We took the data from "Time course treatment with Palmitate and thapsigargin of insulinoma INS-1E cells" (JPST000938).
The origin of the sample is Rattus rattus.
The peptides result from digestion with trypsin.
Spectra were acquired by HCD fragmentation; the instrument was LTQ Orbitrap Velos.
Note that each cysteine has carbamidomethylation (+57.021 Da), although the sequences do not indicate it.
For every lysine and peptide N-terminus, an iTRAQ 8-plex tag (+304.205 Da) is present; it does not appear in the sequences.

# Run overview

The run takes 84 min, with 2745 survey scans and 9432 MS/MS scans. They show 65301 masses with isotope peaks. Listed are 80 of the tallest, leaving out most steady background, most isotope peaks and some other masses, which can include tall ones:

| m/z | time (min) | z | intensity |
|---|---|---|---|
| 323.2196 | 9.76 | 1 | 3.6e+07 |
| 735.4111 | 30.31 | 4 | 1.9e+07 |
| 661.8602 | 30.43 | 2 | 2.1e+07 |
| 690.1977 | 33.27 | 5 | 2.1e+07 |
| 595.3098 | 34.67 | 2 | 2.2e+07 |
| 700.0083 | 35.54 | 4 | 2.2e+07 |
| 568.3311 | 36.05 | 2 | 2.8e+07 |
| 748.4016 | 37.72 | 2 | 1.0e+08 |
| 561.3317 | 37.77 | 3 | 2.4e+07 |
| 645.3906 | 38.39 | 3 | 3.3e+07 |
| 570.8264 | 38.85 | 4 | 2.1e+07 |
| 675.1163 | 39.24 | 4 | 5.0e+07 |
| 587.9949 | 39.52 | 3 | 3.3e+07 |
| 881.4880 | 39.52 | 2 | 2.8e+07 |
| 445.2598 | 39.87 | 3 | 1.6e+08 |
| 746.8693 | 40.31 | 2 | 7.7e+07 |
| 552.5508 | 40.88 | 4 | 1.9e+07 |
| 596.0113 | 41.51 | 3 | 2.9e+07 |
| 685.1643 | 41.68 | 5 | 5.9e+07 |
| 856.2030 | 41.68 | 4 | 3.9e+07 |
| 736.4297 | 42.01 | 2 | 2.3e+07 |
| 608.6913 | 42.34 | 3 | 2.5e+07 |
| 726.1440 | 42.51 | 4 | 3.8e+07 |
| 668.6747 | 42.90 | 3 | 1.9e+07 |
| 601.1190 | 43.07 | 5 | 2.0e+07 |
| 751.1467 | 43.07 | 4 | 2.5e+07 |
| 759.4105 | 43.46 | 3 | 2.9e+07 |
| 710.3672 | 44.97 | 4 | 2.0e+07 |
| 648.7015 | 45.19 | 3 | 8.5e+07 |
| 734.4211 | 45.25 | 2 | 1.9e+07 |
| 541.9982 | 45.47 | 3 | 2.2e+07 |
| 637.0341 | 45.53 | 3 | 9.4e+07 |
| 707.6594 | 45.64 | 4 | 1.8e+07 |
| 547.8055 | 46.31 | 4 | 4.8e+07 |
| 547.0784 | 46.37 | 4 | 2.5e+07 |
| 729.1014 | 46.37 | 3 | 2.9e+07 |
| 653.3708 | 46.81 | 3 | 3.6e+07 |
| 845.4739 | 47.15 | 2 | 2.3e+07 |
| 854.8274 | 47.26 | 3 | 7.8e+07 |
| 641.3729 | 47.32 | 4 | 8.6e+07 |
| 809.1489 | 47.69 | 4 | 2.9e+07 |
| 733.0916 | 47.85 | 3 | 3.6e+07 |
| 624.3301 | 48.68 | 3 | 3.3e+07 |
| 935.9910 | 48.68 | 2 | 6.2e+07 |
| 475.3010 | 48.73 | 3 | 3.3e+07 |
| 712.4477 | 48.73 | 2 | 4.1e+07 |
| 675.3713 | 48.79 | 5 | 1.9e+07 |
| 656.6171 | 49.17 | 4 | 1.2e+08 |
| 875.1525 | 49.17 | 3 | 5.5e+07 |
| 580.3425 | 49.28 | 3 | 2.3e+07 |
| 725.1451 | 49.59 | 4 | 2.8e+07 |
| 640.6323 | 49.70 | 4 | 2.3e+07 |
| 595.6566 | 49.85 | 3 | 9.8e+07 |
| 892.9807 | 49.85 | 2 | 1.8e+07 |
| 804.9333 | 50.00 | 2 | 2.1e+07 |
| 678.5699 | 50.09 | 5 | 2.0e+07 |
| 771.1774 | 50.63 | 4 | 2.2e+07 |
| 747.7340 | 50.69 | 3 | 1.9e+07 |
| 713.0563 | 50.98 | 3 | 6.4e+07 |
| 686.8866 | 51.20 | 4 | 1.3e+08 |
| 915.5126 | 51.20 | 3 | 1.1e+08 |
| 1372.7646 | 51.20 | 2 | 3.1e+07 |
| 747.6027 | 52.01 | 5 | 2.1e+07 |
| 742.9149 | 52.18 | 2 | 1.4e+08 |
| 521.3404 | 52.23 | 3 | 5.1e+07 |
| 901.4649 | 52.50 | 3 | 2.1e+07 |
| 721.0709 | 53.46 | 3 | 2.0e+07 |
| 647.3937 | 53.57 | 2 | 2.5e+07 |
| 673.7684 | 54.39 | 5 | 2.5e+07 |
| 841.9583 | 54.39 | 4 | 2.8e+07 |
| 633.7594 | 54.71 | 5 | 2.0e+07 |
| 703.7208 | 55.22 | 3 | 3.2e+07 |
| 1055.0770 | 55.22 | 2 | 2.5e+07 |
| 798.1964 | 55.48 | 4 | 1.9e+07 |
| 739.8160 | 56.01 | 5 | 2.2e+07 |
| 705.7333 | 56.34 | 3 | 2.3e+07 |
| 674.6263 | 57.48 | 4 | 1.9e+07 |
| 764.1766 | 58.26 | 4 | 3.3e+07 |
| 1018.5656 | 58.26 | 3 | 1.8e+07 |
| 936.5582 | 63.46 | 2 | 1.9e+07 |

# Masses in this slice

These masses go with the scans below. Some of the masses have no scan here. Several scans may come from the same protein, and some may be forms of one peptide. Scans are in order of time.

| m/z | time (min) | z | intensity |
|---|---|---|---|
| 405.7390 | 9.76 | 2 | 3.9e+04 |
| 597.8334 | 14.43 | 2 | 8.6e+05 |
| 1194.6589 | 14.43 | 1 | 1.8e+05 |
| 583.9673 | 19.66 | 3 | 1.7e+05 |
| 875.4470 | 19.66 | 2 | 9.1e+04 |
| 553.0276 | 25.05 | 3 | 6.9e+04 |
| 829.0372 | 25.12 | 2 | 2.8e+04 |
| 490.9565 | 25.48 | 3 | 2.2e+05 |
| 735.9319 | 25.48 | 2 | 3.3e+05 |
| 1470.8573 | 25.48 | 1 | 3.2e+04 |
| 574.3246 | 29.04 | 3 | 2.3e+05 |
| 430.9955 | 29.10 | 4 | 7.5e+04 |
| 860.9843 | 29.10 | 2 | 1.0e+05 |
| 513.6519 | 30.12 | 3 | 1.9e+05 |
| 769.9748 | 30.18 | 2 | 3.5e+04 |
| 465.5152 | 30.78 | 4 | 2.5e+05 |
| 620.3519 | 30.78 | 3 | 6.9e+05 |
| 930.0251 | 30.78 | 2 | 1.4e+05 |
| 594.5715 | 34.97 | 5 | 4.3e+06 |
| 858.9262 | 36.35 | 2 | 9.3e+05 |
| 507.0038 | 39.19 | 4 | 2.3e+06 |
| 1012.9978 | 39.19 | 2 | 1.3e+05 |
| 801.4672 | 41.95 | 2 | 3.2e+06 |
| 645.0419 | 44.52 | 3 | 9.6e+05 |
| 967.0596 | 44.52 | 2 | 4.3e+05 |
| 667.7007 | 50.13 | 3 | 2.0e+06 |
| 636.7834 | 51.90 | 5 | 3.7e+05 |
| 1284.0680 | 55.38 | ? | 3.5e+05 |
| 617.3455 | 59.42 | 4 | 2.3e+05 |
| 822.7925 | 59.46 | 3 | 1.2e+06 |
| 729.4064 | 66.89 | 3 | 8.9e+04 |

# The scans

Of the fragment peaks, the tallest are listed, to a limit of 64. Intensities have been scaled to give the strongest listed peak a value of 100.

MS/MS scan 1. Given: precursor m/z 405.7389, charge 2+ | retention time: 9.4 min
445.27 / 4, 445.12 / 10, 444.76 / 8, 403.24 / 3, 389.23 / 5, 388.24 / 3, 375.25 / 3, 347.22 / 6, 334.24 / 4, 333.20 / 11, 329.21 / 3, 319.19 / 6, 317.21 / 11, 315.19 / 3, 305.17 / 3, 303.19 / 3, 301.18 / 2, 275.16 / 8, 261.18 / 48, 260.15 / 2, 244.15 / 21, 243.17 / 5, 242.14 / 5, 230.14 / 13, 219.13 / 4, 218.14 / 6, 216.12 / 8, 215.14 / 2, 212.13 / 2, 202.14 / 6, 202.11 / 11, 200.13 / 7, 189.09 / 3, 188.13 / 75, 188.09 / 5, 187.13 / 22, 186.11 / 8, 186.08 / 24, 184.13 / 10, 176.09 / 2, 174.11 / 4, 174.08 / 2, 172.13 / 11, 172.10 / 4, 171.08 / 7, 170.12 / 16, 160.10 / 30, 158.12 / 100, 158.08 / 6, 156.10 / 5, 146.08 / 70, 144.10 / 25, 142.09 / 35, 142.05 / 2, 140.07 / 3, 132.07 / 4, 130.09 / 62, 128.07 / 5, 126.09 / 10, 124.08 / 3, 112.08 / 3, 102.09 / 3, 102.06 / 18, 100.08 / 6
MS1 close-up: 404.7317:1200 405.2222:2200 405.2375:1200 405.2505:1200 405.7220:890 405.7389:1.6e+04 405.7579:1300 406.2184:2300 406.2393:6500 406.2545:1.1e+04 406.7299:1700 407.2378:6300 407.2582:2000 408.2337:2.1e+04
Rank 1: no reliable match

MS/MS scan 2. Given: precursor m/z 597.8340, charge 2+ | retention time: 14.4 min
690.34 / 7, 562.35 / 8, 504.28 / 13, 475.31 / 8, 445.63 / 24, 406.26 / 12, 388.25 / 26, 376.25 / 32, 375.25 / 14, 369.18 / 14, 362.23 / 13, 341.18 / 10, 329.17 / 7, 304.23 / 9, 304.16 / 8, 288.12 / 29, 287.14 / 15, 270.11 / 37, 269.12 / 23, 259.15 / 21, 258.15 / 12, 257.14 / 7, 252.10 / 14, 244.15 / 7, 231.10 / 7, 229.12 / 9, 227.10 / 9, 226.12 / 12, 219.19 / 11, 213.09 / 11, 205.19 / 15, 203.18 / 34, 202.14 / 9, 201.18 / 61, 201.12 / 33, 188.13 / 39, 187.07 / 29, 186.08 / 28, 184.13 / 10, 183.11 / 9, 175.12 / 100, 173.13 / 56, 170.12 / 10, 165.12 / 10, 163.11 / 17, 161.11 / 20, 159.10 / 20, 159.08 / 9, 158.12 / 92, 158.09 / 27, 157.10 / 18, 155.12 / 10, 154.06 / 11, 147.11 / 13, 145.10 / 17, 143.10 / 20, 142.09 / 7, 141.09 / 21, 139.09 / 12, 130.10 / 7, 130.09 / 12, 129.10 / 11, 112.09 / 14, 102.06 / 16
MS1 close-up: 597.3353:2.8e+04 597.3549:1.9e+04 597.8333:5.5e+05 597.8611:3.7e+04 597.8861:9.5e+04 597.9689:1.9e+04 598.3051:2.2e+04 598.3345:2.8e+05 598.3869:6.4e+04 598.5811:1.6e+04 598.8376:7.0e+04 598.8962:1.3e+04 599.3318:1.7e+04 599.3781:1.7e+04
Rank 1: TVGETVER
How sure: 99%
Protein: Threonine--tRNA ligase 1, cytoplasmic (Tars1, Q5XHY5, Rattus norvegicus)
Fragment ions: 102.06 = immonium E, 112.09 = immonium R-NH3, 158.09 = y1-NH3, 175.12 = y1, 287.14 = y2-NH3, 304.16 = y2, 406.26 = b1, 504.28 = y4, 562.35 = b3, 690.34 = y6

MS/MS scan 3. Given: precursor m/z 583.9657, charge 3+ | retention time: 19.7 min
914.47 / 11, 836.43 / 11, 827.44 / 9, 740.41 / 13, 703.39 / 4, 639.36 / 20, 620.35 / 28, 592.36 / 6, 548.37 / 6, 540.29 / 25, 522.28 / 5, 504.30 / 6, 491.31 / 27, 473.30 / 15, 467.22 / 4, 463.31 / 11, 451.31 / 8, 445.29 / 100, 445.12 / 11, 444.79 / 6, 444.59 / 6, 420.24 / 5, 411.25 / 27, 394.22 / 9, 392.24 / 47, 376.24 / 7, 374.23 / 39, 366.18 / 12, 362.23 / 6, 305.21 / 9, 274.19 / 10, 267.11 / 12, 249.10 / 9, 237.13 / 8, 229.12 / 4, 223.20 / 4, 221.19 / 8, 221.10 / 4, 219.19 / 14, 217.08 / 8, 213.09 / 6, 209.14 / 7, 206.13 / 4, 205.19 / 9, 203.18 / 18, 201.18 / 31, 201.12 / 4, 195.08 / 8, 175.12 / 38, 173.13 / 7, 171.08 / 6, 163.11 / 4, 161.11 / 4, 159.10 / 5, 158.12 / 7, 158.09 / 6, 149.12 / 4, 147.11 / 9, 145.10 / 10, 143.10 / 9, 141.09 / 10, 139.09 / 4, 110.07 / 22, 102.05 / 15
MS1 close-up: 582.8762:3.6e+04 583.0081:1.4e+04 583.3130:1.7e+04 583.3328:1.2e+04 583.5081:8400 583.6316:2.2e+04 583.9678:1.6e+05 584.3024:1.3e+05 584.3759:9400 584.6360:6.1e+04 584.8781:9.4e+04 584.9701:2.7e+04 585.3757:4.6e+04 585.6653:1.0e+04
Rank 1: SVETDSSTVEHVR
How sure: 99%
Protein: Cytoplasmic FMR1-interacting protein (Cyfip2, A0A0G2JT63, Rattus norvegicus)
Fragment ions: 102.05 = immonium E, 110.07 = immonium H, 158.09 = y1-NH3, 173.13 = internal-TV-CO, 175.12 = y1, 201.12 = internal-TV, 206.13 = y3++, 209.14 = internal-HV-CO, 217.08 = internal-TD, 229.12 = internal-VE, 237.13 = internal-HV, 249.10 = internal-EH-H2O, 267.11 = internal-EH, 274.19 = y2, 305.21 = intact tag, 366.18 = internal-VEH, 392.24 = b1, 394.22 = y3-NH3, 411.25 = y3, 463.31 = a2, 467.22 = internal-TVEH, 473.30 = b2-H2O, 491.31 = b2, 522.28 = y4-H2O, 540.29 = y4, 592.36 = a3, 620.35 = b3, 639.36 = y5, 703.39 = b4-H2O, 740.41 = y6, 827.44 = y7, 836.43 = b5, 914.47 = y8

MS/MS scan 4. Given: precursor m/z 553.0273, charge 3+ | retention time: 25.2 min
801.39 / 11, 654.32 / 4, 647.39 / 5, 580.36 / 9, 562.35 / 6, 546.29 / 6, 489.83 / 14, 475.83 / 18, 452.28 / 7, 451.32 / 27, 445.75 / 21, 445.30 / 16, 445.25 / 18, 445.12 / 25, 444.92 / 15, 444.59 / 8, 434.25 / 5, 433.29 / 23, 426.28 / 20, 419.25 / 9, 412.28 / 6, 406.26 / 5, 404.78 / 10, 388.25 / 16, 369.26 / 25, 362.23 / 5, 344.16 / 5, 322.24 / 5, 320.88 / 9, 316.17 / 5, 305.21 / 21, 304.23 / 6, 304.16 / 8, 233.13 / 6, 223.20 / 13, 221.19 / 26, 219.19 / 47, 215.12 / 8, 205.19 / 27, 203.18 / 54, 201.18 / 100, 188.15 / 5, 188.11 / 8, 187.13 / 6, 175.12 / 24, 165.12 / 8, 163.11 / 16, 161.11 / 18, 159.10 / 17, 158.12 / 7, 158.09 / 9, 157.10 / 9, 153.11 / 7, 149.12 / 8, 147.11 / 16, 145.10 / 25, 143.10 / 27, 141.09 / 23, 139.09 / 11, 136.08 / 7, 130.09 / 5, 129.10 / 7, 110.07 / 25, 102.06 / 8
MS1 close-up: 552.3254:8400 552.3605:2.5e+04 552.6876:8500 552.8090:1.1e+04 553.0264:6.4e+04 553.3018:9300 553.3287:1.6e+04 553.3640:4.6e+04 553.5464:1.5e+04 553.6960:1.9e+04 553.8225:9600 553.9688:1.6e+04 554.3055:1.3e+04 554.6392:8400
Rank 1: KAGLVEK
How sure: 90%
Protein: Arginase-1 (Arg1, P07824, Rattus norvegicus)
Fragment ions: 102.06 = immonium E, 305.21 = intact tag, 369.26 = b1++, 404.78 = b2++, 433.29 = b3++, 451.32 = y1, 489.83 = b4++, 562.35 = y2-H2O, 580.36 = y2

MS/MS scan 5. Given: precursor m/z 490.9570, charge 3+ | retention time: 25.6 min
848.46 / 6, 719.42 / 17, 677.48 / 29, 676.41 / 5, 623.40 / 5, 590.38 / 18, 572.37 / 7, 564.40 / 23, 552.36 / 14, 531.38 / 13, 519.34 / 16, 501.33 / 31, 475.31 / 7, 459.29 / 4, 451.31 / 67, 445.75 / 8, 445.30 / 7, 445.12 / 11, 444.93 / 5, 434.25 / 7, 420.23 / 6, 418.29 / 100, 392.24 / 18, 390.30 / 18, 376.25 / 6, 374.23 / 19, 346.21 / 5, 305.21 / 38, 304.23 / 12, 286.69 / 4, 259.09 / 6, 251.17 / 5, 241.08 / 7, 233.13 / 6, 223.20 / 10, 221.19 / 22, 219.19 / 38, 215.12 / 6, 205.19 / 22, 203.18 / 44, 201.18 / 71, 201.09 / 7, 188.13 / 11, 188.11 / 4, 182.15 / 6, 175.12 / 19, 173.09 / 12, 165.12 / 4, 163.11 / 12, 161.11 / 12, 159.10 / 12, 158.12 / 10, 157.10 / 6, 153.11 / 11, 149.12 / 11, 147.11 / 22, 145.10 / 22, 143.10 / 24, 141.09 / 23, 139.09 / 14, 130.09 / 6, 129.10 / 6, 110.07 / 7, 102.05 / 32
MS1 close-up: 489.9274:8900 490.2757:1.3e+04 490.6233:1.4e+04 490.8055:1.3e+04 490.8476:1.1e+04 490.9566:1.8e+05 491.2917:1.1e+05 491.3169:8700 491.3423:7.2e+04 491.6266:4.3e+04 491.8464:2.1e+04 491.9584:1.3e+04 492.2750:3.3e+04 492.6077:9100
Rank 1: ITAEEATK
How sure: 99%
Protein: ATP-dependent 6-phosphofructokinase (Pfkm, A0A0G2KBC7, Rattus norvegicus)
Fragment ions: 102.05 = immonium E, 305.21 = intact tag, 390.30 = a1, 418.29 = b1, 451.31 = y1, 501.33 = b2-H2O, 519.34 = b2, 552.36 = y2, 572.37 = b3-H2O, 590.38 = b3, 623.40 = y3, 719.42 = b4, 848.46 = b5

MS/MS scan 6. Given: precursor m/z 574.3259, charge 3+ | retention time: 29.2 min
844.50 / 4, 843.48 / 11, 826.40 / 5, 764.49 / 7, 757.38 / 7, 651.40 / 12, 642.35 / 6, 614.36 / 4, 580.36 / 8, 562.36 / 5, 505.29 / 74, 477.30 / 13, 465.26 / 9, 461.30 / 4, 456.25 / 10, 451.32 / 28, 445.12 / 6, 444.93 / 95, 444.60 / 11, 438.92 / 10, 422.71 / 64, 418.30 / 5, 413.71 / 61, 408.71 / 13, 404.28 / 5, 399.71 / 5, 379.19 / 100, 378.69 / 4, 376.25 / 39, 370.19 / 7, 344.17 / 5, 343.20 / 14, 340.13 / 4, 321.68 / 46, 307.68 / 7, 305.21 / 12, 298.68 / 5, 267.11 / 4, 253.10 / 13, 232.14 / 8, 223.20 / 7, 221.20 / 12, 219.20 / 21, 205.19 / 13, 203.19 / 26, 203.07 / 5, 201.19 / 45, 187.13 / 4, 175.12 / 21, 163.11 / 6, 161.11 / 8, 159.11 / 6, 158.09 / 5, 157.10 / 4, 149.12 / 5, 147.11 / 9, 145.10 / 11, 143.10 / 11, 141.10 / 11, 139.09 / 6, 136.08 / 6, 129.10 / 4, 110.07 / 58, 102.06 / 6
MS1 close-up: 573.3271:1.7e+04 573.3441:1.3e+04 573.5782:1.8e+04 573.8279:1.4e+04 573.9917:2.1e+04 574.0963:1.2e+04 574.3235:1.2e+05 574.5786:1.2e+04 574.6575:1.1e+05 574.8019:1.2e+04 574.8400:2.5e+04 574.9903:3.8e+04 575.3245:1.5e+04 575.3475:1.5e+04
Rank 1: AEHDSILAEK
How sure: 99%
Protein: Threonine--tRNA ligase 1, cytoplasmic (Tars1, Q5XHY5, Rattus norvegicus)
Fragment ions: 102.06 = immonium E, 110.07 = immonium H, 203.07 = internal-DS, 253.10 = internal-HD, 267.11 = internal-EH, 305.21 = intact tag, 321.68 = b3++, 340.13 = internal-HDS, 370.19 = b4-H2O++, 376.25 = b1, 379.19 = b4++, 413.71 = b5-H2O++, 422.71 = b5++, 451.32 = y1, 477.30 = a2, 505.29 = b2, 562.36 = y2-H2O, 580.36 = y2, 614.36 = a3, 642.35 = b3, 651.40 = y3, 757.38 = b4, 764.49 = y4, 826.40 = b5-H2O

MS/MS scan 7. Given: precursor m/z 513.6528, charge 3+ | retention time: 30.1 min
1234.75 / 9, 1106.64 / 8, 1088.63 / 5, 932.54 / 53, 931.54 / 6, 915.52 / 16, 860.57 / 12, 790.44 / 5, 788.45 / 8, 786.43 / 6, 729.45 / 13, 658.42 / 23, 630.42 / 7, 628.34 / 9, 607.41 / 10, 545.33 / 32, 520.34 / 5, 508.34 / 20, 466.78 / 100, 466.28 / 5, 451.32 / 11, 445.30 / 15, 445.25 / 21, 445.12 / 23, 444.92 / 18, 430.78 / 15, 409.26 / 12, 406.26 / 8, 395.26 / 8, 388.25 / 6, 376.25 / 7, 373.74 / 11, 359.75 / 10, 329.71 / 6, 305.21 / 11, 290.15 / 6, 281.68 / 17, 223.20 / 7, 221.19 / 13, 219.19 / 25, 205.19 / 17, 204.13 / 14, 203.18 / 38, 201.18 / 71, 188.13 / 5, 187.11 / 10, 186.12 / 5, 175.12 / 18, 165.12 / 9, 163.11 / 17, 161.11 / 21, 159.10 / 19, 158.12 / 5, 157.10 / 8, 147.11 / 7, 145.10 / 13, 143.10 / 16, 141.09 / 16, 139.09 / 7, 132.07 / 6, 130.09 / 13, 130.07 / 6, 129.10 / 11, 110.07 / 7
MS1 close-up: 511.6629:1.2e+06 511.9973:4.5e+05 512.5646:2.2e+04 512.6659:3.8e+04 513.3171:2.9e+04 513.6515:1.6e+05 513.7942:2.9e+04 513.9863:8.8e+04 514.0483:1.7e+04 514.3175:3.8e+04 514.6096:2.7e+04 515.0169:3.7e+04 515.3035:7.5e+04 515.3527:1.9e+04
Rank 1: TRLAADVGK
How sure: 99%
Protein: ADP/ATP translocase 2 (Slc25a5, Q09073, Rattus norvegicus) (or a close relative)
Fragment ions: 281.68 = b2++, 305.21 = intact tag, 329.71 = b3-NH3++, 373.74 = b4++, 406.26 = b1, 409.26 = b5++, 451.32 = y1, 466.78 = b6++, 508.34 = y2, 545.33 = b2-NH3, 607.41 = y3, 658.42 = b3-NH3, 729.45 = b4-NH3, 915.52 = b6-NH3, 932.54 = b6, 1088.63 = b8

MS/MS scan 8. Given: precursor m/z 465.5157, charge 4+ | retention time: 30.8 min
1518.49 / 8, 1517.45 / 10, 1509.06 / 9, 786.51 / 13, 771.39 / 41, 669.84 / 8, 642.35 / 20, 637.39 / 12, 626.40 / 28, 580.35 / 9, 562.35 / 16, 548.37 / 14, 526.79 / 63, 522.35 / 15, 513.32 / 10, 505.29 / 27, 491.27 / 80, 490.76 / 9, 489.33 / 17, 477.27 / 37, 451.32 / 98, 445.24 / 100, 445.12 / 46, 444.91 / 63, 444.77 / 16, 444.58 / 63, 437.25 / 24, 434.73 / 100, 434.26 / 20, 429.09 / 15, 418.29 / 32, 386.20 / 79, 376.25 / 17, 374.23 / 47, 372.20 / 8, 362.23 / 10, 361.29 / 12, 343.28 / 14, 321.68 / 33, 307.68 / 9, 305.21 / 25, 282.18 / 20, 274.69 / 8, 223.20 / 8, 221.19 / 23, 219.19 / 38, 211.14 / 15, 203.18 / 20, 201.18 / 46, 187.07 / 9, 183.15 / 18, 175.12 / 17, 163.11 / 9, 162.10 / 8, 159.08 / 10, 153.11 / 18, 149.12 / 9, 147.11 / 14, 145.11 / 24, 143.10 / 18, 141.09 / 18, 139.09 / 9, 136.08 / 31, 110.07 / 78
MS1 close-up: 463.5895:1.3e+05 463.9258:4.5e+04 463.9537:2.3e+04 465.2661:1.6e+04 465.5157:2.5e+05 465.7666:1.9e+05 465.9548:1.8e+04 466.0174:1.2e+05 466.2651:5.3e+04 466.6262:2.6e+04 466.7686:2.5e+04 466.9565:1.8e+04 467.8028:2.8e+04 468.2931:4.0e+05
Rank 1: EAHEPLAVADAK
How sure: 99%
Protein: Nucleolar protein 58 (Nop58, Q9QZ86, Rattus norvegicus)
Fragment ions: 110.07 = immonium H, 282.18 = internal-PLA, 305.21 = intact tag, 321.68 = b3++, 386.20 = b4++, 434.26 = b1, 434.73 = b5++, 451.32 = y1, 491.27 = b6++, 505.29 = b2, 522.35 = y2, 526.79 = b7++, 637.39 = y3, 642.35 = b3, 771.39 = b4

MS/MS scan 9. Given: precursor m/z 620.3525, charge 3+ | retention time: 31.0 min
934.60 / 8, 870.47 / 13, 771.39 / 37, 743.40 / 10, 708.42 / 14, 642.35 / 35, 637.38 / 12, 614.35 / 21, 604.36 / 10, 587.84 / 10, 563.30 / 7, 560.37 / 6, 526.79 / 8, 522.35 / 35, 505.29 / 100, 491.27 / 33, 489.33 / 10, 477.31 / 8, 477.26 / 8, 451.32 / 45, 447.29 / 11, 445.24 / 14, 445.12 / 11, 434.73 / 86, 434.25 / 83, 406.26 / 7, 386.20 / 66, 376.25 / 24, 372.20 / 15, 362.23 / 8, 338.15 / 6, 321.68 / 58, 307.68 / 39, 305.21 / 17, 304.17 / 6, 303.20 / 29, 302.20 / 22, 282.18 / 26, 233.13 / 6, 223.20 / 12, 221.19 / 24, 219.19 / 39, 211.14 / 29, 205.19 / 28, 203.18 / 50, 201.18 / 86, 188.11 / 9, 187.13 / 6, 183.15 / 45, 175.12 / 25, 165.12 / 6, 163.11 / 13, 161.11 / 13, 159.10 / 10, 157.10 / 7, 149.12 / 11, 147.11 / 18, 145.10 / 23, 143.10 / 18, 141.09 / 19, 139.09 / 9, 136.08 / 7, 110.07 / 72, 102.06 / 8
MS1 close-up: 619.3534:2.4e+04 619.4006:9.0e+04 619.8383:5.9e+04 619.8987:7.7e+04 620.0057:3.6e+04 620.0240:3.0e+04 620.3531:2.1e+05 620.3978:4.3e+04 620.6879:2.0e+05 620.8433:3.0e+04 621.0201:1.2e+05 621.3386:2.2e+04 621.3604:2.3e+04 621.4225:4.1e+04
The same neutral mass as scan 8, at another charge and at about the same time. The peaks in common include scan 8's b4, b4++, b5++, b6++, b7++, y1, y2 and y3.
Rank 1: EAHEPLAVADAK
How sure: 99%
Protein: Nucleolar protein 58 (Nop58, Q9QZ86, Rattus norvegicus)
Fragment ions: 102.06 = immonium E, 110.07 = immonium H, 183.15 = internal-PL-CO, 211.14 = internal-PL, 282.18 = internal-PLA, 305.21 = intact tag, 321.68 = b3++, 338.15 = internal-AHE, 386.20 = b4++, 406.26 = a1, 434.25 = b1, 434.73 = b5++, 451.32 = y1, 491.27 = b6++, 505.29 = b2, 522.35 = y2, 526.79 = b7++, 614.35 = prec-H2O+++, 637.38 = y3, 642.35 = b3, 708.42 = y4, 743.40 = a4, 771.39 = b4

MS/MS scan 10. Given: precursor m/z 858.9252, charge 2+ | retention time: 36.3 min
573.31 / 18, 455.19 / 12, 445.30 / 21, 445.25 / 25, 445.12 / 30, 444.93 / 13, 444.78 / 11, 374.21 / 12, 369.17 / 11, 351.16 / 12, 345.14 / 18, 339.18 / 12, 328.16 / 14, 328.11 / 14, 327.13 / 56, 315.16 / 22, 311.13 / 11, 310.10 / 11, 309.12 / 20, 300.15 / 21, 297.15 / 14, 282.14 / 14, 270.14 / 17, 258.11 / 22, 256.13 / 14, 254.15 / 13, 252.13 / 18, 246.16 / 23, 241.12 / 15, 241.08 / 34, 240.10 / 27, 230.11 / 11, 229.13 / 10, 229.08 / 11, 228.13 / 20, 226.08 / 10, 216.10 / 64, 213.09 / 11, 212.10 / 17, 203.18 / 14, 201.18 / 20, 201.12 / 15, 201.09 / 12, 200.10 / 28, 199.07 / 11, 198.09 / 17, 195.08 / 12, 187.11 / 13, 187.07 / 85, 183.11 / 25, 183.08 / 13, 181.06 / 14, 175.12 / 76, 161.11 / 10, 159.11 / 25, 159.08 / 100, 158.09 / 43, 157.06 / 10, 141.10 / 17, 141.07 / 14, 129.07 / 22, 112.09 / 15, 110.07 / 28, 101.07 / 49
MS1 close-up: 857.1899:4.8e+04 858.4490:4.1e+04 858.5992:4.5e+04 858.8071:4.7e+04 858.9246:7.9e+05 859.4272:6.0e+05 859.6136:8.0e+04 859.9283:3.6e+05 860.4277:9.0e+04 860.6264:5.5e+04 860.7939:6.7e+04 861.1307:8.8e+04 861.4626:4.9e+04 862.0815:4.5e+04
Rank 1: unknown

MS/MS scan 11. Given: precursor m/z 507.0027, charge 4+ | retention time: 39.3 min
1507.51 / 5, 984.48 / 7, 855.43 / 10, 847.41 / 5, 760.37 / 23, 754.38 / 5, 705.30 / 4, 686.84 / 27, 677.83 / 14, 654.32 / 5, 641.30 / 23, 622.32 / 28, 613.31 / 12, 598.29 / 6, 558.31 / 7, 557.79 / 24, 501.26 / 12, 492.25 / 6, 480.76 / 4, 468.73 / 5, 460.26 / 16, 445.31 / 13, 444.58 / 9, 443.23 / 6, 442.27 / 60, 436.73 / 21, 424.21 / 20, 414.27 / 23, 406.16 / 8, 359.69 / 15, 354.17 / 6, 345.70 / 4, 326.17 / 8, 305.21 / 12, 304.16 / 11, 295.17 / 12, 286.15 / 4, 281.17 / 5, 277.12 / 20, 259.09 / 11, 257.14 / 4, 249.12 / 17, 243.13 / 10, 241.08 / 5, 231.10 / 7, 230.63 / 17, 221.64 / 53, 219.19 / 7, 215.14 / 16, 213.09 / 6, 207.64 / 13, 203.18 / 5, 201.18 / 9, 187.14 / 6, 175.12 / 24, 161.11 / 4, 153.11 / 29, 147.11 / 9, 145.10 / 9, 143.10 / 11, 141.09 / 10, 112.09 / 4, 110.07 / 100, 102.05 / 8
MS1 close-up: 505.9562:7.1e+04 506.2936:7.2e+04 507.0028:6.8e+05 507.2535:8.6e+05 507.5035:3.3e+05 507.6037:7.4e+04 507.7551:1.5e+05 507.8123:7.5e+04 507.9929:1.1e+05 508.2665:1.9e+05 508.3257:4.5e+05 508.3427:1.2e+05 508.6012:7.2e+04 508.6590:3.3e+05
Rank 1: HFEELETIM(ox)DRER
How sure: 99%
Protein: SWI/SNF related, matrix associated, actin dependent regulator of chromatin, subfamily c, member 2 (Smarcc2, D4A510, Rattus norvegicus)
Fragment ions: 102.05 = immonium E, 110.07 = immonium H, 112.09 = immonium R-NH3, 175.12 = y1, 187.14 = internal-TI-CO, 213.09 = internal-ET-H2O, 215.14 = internal-TI, 221.64 = b1++, 230.63 = y3++, 231.10 = internal-ET, 241.08 = internal-EE-H2O, 243.13 = internal-EL, 249.12 = internal-FE-CO, 259.09 = internal-EE, 277.12 = internal-FE, 286.15 = y2-H2O, 295.17 = b2++, 304.16 = y2, 305.21 = intact tag, 359.69 = b3++, 406.16 = internal-FEE, 414.27 = a1, 424.21 = b4++, 436.73 = y7-CH4SO++, 442.27 = b1, 443.23 = y3-NH3, 460.26 = y3, 468.73 = y7++, 480.76 = b5++, 622.32 = y10-CH4SO++, 654.32 = y10++, 705.30 = y5-NH3, 847.41 = b4

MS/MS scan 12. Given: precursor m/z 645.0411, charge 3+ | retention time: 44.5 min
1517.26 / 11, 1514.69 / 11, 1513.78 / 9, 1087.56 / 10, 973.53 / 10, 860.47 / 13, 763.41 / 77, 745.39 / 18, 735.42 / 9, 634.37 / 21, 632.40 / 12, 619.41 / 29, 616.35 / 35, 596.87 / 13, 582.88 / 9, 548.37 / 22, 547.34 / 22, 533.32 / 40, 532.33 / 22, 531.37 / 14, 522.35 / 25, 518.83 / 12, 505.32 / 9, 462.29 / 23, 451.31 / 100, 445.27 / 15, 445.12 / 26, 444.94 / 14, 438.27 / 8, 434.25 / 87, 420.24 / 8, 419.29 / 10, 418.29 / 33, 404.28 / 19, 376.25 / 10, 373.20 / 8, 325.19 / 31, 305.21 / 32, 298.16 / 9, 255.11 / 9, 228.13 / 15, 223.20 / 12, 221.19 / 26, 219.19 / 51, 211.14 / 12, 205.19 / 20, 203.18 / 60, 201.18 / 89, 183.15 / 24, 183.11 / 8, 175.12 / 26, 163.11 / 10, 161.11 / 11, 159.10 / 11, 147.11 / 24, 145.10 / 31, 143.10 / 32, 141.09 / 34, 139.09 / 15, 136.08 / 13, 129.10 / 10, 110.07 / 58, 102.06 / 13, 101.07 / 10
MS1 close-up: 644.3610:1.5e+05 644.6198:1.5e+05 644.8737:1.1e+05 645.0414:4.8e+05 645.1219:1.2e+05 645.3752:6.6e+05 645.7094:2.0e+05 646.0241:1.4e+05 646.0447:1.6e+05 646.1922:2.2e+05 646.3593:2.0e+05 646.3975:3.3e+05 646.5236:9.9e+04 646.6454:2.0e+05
Rank 1: EVTEPLNLNPAK
How sure: 99%
Protein: N-acylneuraminate cytidylyltransferase (Cmas, P69060, Rattus norvegicus)
Fragment ions: 102.06 = immonium E, 305.21 = intact tag, 325.19 = internal-PLN, 434.25 = b1, 438.27 = internal-PLNL, 451.31 = y1, 505.32 = a2, 522.35 = y2, 533.32 = b2, 616.35 = b3-H2O, 619.41 = y3, 634.37 = b3, 735.42 = a4, 745.39 = b4-H2O, 763.41 = b4, 860.47 = b5, 973.53 = b6

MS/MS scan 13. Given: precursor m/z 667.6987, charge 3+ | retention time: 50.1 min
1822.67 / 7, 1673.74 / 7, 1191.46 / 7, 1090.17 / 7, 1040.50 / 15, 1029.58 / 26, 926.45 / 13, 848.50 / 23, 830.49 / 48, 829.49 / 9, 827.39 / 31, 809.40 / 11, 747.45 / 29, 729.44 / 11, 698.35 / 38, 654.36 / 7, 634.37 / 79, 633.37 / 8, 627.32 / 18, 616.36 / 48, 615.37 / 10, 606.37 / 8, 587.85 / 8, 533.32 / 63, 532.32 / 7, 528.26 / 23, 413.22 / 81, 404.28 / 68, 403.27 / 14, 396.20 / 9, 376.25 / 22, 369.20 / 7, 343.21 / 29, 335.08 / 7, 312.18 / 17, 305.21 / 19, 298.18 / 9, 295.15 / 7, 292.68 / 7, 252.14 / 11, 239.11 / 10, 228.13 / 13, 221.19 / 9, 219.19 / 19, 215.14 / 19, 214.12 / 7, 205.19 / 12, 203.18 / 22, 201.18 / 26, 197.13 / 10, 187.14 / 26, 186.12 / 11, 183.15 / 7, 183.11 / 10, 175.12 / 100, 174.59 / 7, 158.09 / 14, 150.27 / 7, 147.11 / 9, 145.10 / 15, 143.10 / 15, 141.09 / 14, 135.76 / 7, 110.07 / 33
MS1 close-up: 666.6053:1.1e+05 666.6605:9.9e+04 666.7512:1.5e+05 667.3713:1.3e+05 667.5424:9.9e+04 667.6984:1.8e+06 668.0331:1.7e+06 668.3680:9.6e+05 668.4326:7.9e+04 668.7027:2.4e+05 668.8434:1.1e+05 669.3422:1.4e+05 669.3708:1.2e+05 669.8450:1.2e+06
Rank 1: VETITLNVEAVDTHR
How sure: 99%
Protein: 6-phosphofructo-2-kinase/fructose-2,6-bisphosphatase 2 (Pfkfb2, Q9JJH5, Rattus norvegicus)
Fragment ions: 110.07 = immonium H, 158.09 = y1-NH3, 175.12 = y1, 186.12 = internal-NV-CO, 187.14 = internal-TI-CO, 197.13 = internal-TI-H2O, 214.12 = internal-NV, 215.14 = internal-TI, 228.13 = internal-LN, 239.11 = internal-TH, 295.15 = y2-NH3, 305.21 = intact tag, 312.18 = y2, 396.20 = y3-NH3, 404.28 = b1, 413.22 = y3, 528.26 = y4, 533.32 = b2, 606.37 = a3, 616.36 = b3-H2O, 627.32 = y5, 634.37 = b3, 698.35 = y6, 729.44 = b4-H2O, 747.45 = b4, 809.40 = y7-H2O, 827.39 = y7, 830.49 = b5-H2O, 848.50 = b5, 926.45 = y8, 1040.50 = y9

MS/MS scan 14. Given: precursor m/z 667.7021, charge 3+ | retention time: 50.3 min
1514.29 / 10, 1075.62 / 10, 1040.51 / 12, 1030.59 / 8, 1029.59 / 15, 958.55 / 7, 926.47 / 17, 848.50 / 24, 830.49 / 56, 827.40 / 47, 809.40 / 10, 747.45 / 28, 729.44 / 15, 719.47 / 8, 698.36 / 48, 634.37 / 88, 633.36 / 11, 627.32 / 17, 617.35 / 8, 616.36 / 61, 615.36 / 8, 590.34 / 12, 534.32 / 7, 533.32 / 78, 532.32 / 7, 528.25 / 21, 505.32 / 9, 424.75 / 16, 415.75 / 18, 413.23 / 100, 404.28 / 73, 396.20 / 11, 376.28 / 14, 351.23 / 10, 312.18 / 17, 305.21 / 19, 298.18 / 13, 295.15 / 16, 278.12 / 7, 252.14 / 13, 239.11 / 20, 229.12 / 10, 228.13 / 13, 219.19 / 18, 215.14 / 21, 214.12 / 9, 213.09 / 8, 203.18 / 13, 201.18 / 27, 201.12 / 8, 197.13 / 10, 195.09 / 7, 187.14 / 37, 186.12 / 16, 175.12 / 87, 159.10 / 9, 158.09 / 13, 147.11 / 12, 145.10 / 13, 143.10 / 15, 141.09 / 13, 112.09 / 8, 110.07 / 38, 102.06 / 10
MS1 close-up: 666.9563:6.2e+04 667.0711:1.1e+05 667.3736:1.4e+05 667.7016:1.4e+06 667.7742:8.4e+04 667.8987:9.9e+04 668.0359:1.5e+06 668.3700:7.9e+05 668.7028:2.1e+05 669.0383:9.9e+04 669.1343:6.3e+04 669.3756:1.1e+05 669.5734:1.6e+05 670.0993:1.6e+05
The same precursor as scan 13 and at about the same time. Recurring here: scan 13's y1, y2, y3, y4, y5, y6, y7 and y9.
Rank 1: VETITLNVEAVDTHR
How sure: 99%
Protein: 6-phosphofructo-2-kinase/fructose-2,6-bisphosphatase 2 (Pfkfb2, Q9JJH5, Rattus norvegicus)
Fragment ions: 102.06 = immonium E, 110.07 = immonium H, 112.09 = immonium R-NH3, 158.09 = y1-NH3, 175.12 = y1, 186.12 = internal-NV-CO, 187.14 = internal-TI-CO, 197.13 = internal-TI-H2O, 201.12 = internal-VE-CO, 214.12 = internal-NV, 215.14 = internal-TI, 228.13 = internal-LN, 229.12 = internal-VE, 239.11 = internal-TH, 295.15 = y2-NH3, 305.21 = intact tag, 312.18 = y2, 396.20 = y3-NH3, 404.28 = b1, 413.23 = y3, 505.32 = a2, 528.25 = y4, 533.32 = b2, 534.32 = b2 isotope, 616.36 = b3-H2O, 617.35 = b3-H2O isotope, 627.32 = y5, 634.37 = b3, 698.36 = y6, 719.47 = a4, 729.44 = b4-H2O, 747.45 = b4, 809.40 = y7-H2O, 827.40 = y7, 830.49 = b5-H2O, 848.50 = b5, 926.47 = y8, 1040.51 = y9, 1075.62 = b7

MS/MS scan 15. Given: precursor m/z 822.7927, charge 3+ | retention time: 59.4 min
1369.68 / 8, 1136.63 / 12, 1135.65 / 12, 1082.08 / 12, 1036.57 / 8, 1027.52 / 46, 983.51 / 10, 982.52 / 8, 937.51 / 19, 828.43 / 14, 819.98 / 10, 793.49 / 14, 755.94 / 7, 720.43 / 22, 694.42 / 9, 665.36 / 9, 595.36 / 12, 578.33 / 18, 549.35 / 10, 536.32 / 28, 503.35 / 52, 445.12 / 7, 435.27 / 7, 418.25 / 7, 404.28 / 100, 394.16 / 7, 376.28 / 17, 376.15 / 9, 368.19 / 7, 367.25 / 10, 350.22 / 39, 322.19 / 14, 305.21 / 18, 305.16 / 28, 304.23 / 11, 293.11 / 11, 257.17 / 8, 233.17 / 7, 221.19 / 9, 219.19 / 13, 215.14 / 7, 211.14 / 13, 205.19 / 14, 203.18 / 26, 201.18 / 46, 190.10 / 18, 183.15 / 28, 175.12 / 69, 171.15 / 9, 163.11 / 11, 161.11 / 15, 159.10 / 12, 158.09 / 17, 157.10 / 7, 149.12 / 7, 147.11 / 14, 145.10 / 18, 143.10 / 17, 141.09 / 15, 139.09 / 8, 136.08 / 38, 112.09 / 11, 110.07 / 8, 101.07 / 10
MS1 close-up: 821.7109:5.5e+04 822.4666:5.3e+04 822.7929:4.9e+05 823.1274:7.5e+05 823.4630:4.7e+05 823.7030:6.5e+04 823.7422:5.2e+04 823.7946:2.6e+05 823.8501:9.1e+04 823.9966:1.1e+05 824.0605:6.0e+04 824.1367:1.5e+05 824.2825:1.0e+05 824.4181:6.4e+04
Rank 1: VVPIRLDLNDAQYETLFR
How sure: 99%
Protein: Gamma-glutamyl hydrolase (Ggh, Q62867, Rattus norvegicus)
Fragment ions: 101.07 = immonium Q, 112.09 = immonium R-NH3, 136.08 = immonium Y, 158.09 = y1-NH3, 175.12 = y1, 183.15 = internal-PI-CO, 211.14 = internal-PI, 215.14 = internal-TL, 293.11 = internal-YE, 305.16 = y2-NH3, 305.21 = intact tag, 322.19 = y2, 367.25 = internal-PIR, 376.15 = internal-YET-H2O, 376.28 = a1, 394.16 = internal-YET, 404.28 = b1, 418.25 = y3-NH3, 435.27 = y3, 503.35 = b2, 536.32 = y4, 549.35 = b7++, 595.36 = internal-PIRLD, 665.36 = y5, 720.43 = b10++, 755.94 = b11++, 819.98 = b12++, 828.43 = y6, 982.52 = y16++, 1027.52 = y8, 1369.68 = y11

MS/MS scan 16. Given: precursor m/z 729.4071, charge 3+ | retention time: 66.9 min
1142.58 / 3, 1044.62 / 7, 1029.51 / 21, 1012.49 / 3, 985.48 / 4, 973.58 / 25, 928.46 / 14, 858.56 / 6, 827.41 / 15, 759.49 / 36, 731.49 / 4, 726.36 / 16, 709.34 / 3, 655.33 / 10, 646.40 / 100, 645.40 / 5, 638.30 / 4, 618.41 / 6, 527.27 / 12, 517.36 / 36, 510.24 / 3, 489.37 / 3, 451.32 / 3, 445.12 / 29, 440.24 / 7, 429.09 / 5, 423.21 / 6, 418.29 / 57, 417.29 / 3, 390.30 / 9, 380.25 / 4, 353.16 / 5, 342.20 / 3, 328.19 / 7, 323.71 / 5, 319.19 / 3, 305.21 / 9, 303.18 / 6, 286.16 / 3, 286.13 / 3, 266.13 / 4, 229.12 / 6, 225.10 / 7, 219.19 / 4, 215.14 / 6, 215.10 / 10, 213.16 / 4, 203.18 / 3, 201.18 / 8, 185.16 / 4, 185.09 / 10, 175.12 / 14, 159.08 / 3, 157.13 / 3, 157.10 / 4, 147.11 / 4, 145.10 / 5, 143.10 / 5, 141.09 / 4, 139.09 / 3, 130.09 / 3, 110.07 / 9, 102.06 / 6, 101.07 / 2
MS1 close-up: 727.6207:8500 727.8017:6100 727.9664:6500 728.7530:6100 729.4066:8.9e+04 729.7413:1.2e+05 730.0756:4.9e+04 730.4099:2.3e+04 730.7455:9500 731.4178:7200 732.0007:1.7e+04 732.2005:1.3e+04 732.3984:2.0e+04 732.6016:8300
Rank 1: IVEIVDAITTTAQSHQR
How sure: 99%
Protein: ATP-dependent 6-phosphofructokinase (Pfkm, A0A0G2KBC7, Rattus norvegicus)
Fragment ions: 101.07 = immonium Q, 102.06 = immonium E, 110.07 = immonium H, 175.12 = y1, 185.16 = internal-IV-CO, 213.16 = internal-IV, 215.10 = internal-VD, 215.14 = internal-IT, 225.10 = internal-SH, 229.12 = internal-VE, 266.13 = internal-HQ, 286.13 = internal-VDA, 303.18 = y2, 305.21 = intact tag, 328.19 = internal-IVD, 342.20 = internal-VEI, 353.16 = internal-QSH, 390.30 = a1, 418.29 = b1, 423.21 = y3-NH3, 440.24 = y3, 489.37 = a2, 510.24 = y4-NH3, 517.36 = b2, 527.27 = y4, 618.41 = a3, 638.30 = y5-NH3, 646.40 = b3, 655.33 = y5, 709.34 = y6-NH3, 726.36 = y6, 731.49 = a4, 759.49 = b4, 827.41 = y7, 858.56 = b5, 928.46 = y8, 973.58 = b6, 1012.49 = y9-NH3, 1029.51 = y9, 1044.62 = b7, 1142.58 = y10

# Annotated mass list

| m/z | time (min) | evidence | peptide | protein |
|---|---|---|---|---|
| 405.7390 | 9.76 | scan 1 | unassigned | - |
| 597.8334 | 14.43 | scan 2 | TVGETVER | Tars1 |
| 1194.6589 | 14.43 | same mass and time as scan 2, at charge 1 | TVGETVER | Tars1 |
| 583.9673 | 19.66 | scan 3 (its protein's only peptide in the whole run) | SVETDSSTVEHVR | Cyfip2 (rests on one peptide) |
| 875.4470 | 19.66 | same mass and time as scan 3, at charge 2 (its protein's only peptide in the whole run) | SVETDSSTVEHVR | Cyfip2 (rests on one peptide) |
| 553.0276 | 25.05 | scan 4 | KAGLVEK | Arg1 |
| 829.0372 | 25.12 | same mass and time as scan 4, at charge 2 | KAGLVEK | Arg1 |
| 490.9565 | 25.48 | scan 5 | ITAEEATK | Pfkm |
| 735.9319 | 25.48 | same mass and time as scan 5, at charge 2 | ITAEEATK | Pfkm |
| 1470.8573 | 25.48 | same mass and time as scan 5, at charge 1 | ITAEEATK | Pfkm |
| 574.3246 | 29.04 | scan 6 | AEHDSILAEK | Tars1 |
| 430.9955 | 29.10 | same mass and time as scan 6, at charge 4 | AEHDSILAEK | Tars1 |
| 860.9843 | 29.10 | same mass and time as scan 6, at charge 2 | AEHDSILAEK | Tars1 |
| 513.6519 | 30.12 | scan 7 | TRLAADVGK | Slc25a5 (or a close relative) |
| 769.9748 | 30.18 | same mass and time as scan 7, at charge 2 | TRLAADVGK | Slc25a5 (or a close relative) |
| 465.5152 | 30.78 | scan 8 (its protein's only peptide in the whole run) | EAHEPLAVADAK | Nop58 (rests on one peptide) |
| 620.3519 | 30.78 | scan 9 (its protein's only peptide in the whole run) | EAHEPLAVADAK | Nop58 (rests on one peptide) |
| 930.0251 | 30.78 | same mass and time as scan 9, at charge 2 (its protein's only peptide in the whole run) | EAHEPLAVADAK | Nop58 (rests on one peptide) |
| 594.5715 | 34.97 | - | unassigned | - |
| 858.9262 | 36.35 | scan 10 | unassigned | - |
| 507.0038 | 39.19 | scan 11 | HFEELETIM(ox)DRER | Smarcc2 |
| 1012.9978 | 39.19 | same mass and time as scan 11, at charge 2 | HFEELETIM(ox)DRER | Smarcc2 |
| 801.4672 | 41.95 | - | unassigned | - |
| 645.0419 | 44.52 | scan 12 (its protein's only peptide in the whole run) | EVTEPLNLNPAK | Cmas (rests on one peptide) |
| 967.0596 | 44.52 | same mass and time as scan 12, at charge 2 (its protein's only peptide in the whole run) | EVTEPLNLNPAK | Cmas (rests on one peptide) |
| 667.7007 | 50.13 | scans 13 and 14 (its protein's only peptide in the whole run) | VETITLNVEAVDTHR | Pfkfb2 (rests on one peptide) |
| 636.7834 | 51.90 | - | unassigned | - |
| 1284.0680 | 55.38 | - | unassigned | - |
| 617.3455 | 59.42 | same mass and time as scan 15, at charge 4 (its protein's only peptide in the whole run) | VVPIRLDLNDAQYETLFR | Ggh (rests on one peptide) |
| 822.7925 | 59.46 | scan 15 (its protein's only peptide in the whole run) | VVPIRLDLNDAQYETLFR | Ggh (rests on one peptide) |
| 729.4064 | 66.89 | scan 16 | IVEIVDAITTTAQSHQR | Pfkm |

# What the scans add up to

- Scans 2 and 6: 2 peptides of Threonine--tRNA ligase 1, cytoplasmic (Tars1, Q5XHY5, Rattus norvegicus). These scans cover residues 38-47 and 672-679 of its 695 residues.
- Scans 5 and 16: 2 peptides of ATP-dependent 6-phosphofructokinase (Pfkm, A0A0G2KBC7, Rattus norvegicus). These scans cover residues 216-223 and 256-272 of its 851 residues.